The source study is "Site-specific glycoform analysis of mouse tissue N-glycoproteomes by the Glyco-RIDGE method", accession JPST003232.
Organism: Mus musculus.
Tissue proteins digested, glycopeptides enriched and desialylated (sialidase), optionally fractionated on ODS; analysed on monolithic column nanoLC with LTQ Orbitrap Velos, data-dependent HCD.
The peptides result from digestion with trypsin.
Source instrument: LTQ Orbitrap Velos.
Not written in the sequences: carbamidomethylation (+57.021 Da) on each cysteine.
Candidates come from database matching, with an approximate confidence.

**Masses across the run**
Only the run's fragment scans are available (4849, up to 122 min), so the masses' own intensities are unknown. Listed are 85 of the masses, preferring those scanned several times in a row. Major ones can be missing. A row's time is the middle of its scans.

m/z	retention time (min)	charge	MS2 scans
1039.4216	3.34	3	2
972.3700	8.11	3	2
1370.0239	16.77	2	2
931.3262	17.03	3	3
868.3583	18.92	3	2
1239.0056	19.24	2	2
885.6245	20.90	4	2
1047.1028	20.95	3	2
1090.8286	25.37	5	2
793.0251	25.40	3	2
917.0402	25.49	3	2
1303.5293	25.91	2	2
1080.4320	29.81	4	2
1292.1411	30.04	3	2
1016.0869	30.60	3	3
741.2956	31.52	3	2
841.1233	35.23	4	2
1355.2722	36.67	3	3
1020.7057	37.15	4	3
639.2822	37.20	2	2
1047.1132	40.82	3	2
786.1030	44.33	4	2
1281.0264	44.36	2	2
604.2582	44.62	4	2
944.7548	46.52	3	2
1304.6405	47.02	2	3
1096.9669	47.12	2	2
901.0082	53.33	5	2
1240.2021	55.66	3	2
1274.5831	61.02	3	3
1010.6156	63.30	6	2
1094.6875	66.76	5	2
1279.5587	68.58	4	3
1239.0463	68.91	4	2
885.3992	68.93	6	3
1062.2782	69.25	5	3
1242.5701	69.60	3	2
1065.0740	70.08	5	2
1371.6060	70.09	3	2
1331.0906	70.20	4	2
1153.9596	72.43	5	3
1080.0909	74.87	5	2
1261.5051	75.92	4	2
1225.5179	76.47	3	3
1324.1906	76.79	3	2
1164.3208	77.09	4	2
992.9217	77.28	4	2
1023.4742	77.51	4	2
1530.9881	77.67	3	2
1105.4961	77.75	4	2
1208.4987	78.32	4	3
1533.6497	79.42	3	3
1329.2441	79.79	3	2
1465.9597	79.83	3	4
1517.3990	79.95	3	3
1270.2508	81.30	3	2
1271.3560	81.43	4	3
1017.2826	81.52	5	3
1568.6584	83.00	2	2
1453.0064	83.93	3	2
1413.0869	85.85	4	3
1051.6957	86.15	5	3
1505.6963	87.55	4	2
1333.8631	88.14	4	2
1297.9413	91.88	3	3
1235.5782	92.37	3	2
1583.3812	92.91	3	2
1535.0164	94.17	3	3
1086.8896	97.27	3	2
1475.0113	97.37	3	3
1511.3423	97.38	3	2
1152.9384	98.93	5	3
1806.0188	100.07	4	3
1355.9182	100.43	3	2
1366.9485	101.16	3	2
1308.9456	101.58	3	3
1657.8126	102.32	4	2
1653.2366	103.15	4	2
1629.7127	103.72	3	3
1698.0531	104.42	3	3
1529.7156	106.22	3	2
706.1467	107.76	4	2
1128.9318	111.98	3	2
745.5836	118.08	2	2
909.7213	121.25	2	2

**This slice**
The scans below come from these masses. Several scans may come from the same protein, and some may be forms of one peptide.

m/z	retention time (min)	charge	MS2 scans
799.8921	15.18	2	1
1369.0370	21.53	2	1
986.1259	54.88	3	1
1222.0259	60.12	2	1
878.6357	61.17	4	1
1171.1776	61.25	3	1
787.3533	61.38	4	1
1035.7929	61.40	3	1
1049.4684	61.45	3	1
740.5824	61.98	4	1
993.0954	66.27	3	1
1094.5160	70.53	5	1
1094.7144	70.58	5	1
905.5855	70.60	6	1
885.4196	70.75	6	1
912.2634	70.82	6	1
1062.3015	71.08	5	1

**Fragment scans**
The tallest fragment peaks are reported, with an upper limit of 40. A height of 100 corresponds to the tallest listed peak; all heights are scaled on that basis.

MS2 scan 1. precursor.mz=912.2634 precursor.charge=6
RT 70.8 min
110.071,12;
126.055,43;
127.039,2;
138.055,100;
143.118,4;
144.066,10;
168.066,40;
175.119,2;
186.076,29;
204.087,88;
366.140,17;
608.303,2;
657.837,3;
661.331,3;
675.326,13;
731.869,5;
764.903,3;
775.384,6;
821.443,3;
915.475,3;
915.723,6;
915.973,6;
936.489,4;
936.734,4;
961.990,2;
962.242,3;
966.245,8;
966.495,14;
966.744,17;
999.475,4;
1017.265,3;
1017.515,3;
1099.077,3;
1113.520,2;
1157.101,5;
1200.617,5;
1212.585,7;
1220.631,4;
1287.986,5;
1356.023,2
Candidates: {"IRDQELEDNVHISPN[Glycan:HexNAc5Hex4Fuc1]GSIITIVGTRPSNHGAYR": "fairly confident"}
From: Basement membrane-specific heparan sulfate proteoglycan core protein (Hspg2, E9PZ16)
Peak annotations:
  138.055 HexNAc fragment
  204.087 HexNAc
  168.066 HexNAc-2H2O
  186.076 HexNAc-H2O
  366.140 HexHexNAc
  966.744 Y1⁴⁺ iso2
  966.495 Y1⁴⁺ iso1
  675.326 b11²⁺
  110.071 Imm-H
  144.066 HexNAc fragment
  966.245 Y1⁴⁺
  1212.585 b10
  915.973 Y0⁴⁺ iso2
  915.723 Y0⁴⁺ iso1
  775.384 b13²⁺
  1287.986 Y1³⁺
  731.869 b12²⁺
  999.475 b8
  764.903 y14²⁺
  1099.077 y21²⁺
  915.475 Y0⁴⁺
  657.837 y12²⁺
  821.443 y15²⁺
  1113.520 b9
  175.119 y1
  608.303 y11²⁺

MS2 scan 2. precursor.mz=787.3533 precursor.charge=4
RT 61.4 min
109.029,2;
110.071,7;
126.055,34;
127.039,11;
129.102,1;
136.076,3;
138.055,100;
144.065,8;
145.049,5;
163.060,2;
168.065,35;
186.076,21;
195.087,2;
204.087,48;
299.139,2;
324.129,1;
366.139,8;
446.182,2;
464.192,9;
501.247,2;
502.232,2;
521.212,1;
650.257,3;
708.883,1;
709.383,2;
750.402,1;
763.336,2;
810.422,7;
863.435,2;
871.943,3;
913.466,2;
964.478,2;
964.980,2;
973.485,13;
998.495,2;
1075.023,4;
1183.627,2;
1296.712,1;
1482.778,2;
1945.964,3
Candidates: {"YYHGELSYLNVTRK, glycosylated (about 1404 Da of glycan, composition uncertain)": "fairly confident"}
From: Cathepsin D (Ctsd, P18242)
Peak annotations:
  138.055 HexNAc fragment
  204.087 HexNAc
  168.065 HexNAc-2H2O
  186.076 HexNAc-H2O
  973.485 Y1²⁺
  464.192 b3
  144.065 HexNAc fragment
  366.139 HexHexNAc
  110.071 Imm-H
  1075.023 Y2²⁺
  871.943 Y0²⁺
  650.257 b5
  136.076 Imm-Y
  1945.964 Y1
  299.139 a2
  763.336 b6
  446.182 b3-H2O
  709.383 y12²⁺ iso1
  195.087 internal HG
  324.129 internal HGE
  708.883 y12²⁺
  521.212 b4
  129.102 y1-H2O

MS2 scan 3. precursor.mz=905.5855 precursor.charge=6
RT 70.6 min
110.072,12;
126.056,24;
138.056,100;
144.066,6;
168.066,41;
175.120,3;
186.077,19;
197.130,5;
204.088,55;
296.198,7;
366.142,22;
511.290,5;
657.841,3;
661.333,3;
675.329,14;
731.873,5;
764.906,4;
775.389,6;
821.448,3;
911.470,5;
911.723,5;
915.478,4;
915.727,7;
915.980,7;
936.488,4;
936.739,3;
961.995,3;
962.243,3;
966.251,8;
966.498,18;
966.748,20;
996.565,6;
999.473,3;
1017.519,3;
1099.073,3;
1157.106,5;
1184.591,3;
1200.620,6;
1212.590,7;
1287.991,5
Candidates: {"IRDQELEDNVHISPNGSIITIVGTRPSNHGAYR, glycosylated (about 1769 Da of glycan, composition uncertain), taking the precursor as the M+1 isotope peak": "fairly confident"}
From: Basement membrane-specific heparan sulfate proteoglycan core protein (Hspg2, E9PZ16)
Peak annotations:
  138.056 HexNAc fragment
  204.088 HexNAc
  168.066 HexNAc-2H2O
  366.142 HexHexNAc
  966.748 Y1⁴⁺ iso2
  186.077 HexNAc-H2O
  966.498 Y1⁴⁺ iso1
  675.329 b11²⁺
  110.072 Imm-H
  966.251 Y1⁴⁺
  915.980 Y0⁴⁺ iso2
  1212.590 b10
  915.727 Y0⁴⁺ iso1
  775.389 b13²⁺
  144.066 HexNAc fragment
  1287.991 Y1³⁺
  731.873 b12²⁺
  764.906 y14²⁺
  915.478 Y0⁴⁺
  657.841 y12²⁺
  821.448 y15²⁺
  999.473 b8
  175.120 y1
  1099.073 y21²⁺
  1184.591 a10

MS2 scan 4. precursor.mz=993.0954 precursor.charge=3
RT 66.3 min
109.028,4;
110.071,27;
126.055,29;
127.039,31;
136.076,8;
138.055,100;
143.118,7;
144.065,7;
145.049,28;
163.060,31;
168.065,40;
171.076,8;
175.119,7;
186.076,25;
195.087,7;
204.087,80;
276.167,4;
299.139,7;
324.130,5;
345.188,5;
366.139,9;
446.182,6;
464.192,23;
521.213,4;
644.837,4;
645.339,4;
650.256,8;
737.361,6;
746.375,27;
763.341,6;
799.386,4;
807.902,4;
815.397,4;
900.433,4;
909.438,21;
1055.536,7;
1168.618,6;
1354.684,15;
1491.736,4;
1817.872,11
Candidates: {"YYHGELSYLNVTR carrying about 1362 Da of N-glycan of unsettled composition": "fairly confident"}
From: Cathepsin D (Ctsd, P18242)
Peak annotations:
  138.055 HexNAc fragment
  204.087 HexNAc
  168.065 HexNAc-2H2O
  110.071 Imm-H
  186.076 HexNAc-H2O
  464.192 b3
  909.438 Y1²⁺
  1817.872 Y1
  366.139 HexHexNAc
  136.076 Imm-Y
  650.256 b5
  144.065 HexNAc fragment
  175.119 y1
  299.139 a2
  195.087 internal HG
  446.182 b3-H2O
  763.341 b6
  324.130 internal HGE
  276.167 y2
  807.902 Y0²⁺
  645.339 y11²⁺ iso1
  521.213 b4
  644.837 y11²⁺

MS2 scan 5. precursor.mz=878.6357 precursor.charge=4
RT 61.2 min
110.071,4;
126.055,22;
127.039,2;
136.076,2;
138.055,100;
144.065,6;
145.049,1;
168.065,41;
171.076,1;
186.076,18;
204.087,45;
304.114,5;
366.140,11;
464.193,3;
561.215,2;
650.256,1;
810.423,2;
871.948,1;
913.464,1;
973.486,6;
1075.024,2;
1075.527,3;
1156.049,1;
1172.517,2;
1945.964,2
Candidates: unknown

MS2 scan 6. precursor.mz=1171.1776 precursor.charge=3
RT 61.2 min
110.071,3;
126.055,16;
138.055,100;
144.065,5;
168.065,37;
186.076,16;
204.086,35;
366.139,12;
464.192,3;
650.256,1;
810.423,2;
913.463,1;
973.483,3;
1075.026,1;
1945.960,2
Candidates: none found

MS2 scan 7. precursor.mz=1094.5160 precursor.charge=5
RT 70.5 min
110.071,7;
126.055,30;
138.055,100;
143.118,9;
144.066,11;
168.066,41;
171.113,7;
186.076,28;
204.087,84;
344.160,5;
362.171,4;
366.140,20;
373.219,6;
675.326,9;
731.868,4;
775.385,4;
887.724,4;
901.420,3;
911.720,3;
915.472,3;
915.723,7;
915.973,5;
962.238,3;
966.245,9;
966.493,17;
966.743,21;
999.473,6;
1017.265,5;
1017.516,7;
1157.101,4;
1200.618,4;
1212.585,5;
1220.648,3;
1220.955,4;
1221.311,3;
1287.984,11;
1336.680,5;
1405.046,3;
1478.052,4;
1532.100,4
Candidates: no reliable match

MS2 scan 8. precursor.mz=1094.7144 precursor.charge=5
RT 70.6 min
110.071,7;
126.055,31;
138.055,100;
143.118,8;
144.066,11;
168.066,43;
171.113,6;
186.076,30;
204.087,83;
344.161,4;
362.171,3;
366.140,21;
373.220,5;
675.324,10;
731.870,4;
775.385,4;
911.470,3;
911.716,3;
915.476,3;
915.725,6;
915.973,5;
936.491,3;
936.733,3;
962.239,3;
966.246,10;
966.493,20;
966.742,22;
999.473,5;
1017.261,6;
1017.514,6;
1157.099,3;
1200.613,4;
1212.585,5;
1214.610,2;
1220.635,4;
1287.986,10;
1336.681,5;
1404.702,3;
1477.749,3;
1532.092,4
Candidates: unknown

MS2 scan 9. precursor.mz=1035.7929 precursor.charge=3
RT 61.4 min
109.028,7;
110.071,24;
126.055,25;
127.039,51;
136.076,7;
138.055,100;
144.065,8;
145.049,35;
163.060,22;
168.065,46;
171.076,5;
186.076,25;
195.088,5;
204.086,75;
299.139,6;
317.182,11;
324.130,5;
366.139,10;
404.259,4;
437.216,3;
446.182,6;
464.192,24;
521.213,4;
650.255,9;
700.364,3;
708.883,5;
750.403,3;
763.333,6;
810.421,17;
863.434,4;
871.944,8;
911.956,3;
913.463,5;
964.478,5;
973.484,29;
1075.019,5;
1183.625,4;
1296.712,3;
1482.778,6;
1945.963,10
Candidates: {"YYHGELSYLNVTRK plus an N-glycan near 1362 Da; its composition is open": "fairly confident"}
From: Cathepsin D (Ctsd, P18242)
Peak annotations:
  138.055 HexNAc fragment
  204.086 HexNAc
  168.065 HexNAc-2H2O
  973.484 Y1²⁺
  186.076 HexNAc-H2O
  464.192 b3
  110.071 Imm-H
  1945.963 Y1
  366.139 HexHexNAc
  650.255 b5
  144.065 HexNAc fragment
  871.944 Y0²⁺
  136.076 Imm-Y
  299.139 a2
  763.333 b6
  446.182 b3-H2O
  1075.019 Y2²⁺
  708.883 y12²⁺
  324.130 internal HGE
  195.088 internal HG
  404.259 y3
  521.213 b4
  437.216 internal HGEL
  700.364 y12-NH3²⁺

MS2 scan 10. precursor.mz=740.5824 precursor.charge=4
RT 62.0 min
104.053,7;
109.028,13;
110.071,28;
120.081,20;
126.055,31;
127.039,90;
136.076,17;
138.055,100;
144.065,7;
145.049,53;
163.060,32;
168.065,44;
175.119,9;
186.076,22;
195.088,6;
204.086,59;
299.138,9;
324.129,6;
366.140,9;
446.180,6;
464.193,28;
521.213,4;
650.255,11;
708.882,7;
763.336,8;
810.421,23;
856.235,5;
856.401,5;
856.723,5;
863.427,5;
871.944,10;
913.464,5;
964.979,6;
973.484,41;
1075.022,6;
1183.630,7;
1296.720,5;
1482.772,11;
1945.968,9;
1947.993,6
Candidates: {"YYHGELSYLN[Glycan:HexNAc2Hex5]VTRK": "fairly confident"}
From: Cathepsin D (Ctsd, P18242)
Peak annotations:
  138.055 HexNAc fragment
  204.086 HexNAc
  168.065 HexNAc-2H2O
  973.484 Y1²⁺
  110.071 Imm-H
  464.193 b3
  186.076 HexNAc-H2O
  136.076 Imm-Y
  650.255 b5
  871.944 Y0²⁺
  1945.968 Y1
  366.140 HexHexNAc
  299.138 a2
  763.336 b6
  144.065 HexNAc fragment
  708.882 y12²⁺
  1075.022 Y2²⁺
  446.180 b3-H2O
  324.129 internal HGE
  195.088 internal HG
  521.213 b4

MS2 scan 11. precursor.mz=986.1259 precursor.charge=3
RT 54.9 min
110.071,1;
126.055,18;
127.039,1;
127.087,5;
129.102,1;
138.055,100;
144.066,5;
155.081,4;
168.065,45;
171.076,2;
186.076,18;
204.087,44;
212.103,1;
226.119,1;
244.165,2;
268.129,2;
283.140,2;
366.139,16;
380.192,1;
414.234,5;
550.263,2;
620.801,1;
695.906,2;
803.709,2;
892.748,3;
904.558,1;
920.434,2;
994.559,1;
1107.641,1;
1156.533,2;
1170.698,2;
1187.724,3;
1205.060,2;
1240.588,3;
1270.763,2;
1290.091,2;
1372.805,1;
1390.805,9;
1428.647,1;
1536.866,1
Candidates: no peptide assigned

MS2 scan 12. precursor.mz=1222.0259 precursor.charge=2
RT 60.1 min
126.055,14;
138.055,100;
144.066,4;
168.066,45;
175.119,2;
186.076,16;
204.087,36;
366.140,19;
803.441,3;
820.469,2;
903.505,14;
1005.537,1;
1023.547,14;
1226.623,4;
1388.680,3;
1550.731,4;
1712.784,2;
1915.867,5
Candidates: no reliable match

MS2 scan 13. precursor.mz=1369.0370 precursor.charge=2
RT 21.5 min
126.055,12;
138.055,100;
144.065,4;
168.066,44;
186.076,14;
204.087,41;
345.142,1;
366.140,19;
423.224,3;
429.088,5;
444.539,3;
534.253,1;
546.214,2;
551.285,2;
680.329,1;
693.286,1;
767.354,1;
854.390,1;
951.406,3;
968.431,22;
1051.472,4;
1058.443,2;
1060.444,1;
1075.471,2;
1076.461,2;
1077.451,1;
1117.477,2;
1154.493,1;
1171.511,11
Candidates: {"NSSEQFEK, glycosylated (about 1769 Da of glycan, composition uncertain)": "fairly confident"}
From: Carbohydrate sulfotransferase 3 (Chst3, O88199)
Peak annotations:
  138.055 HexNAc fragment
  168.066 HexNAc-2H2O
  204.087 HexNAc
  968.431 Y0
  366.140 HexHexNAc
  186.076 HexNAc-H2O
  1171.511 Y1
  144.065 HexNAc fragment
  423.224 y3
  551.285 y4
  546.214 b5
  693.286 b6
  767.354 y6
  854.390 y7
  534.253 y4-NH3
  345.142 internal SEQ
  680.329 y5

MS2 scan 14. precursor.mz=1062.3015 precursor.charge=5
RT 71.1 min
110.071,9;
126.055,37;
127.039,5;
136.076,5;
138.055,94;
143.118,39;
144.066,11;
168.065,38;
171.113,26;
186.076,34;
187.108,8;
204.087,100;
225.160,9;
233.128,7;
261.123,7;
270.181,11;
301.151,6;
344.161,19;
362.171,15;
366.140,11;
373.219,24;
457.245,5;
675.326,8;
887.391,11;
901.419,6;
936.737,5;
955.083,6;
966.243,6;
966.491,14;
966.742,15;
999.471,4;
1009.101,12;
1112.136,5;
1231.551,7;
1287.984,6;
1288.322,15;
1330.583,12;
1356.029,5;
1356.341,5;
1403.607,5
Candidates: unassigned

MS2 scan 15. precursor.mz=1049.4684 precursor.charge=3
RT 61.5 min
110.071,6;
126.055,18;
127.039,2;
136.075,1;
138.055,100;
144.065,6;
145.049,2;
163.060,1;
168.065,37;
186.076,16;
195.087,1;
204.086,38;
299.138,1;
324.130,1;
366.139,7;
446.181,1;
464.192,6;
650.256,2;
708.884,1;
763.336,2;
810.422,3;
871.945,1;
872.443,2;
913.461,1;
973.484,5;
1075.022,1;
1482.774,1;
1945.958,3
Candidates: {"YYHGELSYLNVTRK, glycosylated (about 1404 Da of glycan, composition uncertain)": "fairly confident"}
From: Cathepsin D (Ctsd, P18242)
Peak annotations:
  138.055 HexNAc fragment
  204.086 HexNAc
  168.065 HexNAc-2H2O
  186.076 HexNAc-H2O
  366.139 HexHexNAc
  464.192 b3
  110.071 Imm-H
  144.065 HexNAc fragment
  973.484 Y1²⁺
  1945.958 Y1
  650.256 b5
  872.443 Y0²⁺ iso1
  763.336 b6
  1075.022 Y2²⁺
  446.181 b3-H2O
  299.138 a2
  871.945 Y0²⁺
  324.130 internal HGE
  195.087 internal HG
  136.075 Imm-Y
  708.884 y12²⁺

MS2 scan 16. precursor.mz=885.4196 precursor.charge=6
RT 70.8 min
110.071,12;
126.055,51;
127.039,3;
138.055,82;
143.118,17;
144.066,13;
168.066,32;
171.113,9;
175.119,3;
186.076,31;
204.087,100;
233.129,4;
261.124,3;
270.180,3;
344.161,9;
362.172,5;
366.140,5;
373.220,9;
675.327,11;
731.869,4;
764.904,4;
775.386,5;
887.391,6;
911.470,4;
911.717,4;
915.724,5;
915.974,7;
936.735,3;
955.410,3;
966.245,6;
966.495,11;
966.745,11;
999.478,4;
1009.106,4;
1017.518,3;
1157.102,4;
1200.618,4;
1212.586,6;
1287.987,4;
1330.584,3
Candidates: no reliable match

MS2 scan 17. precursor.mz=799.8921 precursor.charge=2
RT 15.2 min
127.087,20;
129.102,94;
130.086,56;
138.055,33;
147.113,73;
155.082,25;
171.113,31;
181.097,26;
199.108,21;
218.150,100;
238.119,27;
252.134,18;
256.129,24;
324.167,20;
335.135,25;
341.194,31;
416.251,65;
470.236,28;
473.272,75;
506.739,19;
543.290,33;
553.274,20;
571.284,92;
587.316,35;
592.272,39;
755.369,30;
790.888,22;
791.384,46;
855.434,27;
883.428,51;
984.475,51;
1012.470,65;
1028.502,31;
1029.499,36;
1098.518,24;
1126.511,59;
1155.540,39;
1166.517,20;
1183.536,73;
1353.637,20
Candidates: {"PSRETPSQENGPTAK": "confident"}
From: Protein phosphatase 1G (Ppm1g, Q61074)
Peak annotations:
  218.150 y2
  129.102 y1-H2O
  571.284 b5
  473.272 y5
  1183.536 b11
  147.113 y1
  1012.470 b9
  416.251 y4
  1126.511 b10
  130.086 y1-NH3
  883.428 b8
  984.475 a9
  791.384 parent-NH3²⁺
  1155.540 a11
  592.272 b11²⁺
  1029.499 y10 iso1
  587.316 y6
  543.290 a5
  171.113 internal TP-CO
  341.194 b3
  1028.502 y10
  755.369 b7
  470.236 b4
  855.434 a8
  238.119 internal GPT-H2O
  181.097 internal TP-H2O
  155.082 internal GP
  256.129 internal GPT
  1098.518 a10
  790.888 parent-H2O²⁺
  199.108 internal TP
  553.274 b5-H2O
  127.087 internal GP-CO
  324.167 b3-NH3
  1166.517 b11-NH3
  506.739 b9²⁺

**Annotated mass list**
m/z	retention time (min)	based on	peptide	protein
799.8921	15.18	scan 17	PSRETPSQENGPTAK	Ppm1g
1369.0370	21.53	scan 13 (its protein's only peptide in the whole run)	NSSEQFEK carrying about 1769 Da of N-glycan of unsettled composition	Chst3 (rests on one peptide)
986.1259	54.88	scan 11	no label	-
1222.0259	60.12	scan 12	no label	-
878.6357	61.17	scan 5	no label	-
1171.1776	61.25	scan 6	no label	-
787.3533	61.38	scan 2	YYHGELSYLNVTRK plus an N-glycan near 1404 Da; its composition is open	Ctsd
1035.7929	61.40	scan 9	YYHGELSYLNVTRK plus an N-glycan near 1362 Da; its composition is open	Ctsd
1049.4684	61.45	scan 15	YYHGELSYLNVTRK, glycosylated (about 1404 Da of glycan, composition uncertain)	Ctsd
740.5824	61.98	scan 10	YYHGELSYLN[Glycan:HexNAc2Hex5]VTRK	Ctsd
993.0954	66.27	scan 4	YYHGELSYLNVTR with an N-glycan of about 1362 Da, composition not settled	Ctsd
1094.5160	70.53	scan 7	no label	-
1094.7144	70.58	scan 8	no label	-
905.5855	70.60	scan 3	IRDQELEDNVHISPNGSIITIVGTRPSNHGAYR, glycosylated (about 1769 Da of glycan, composition uncertain), taking the precursor as the M+1 isotope peak	Hspg2
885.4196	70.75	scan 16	no label	-
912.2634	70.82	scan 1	IRDQELEDNVHISPN[Glycan:HexNAc5Hex4Fuc1]GSIITIVGTRPSNHGAYR	Hspg2
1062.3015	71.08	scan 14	no label	-

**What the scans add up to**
- Scans 2, 4, 9, 10 and 15: 2 peptides of Cathepsin D (Ctsd, P18242). These scans cover residues 252-265 of its 410 residues.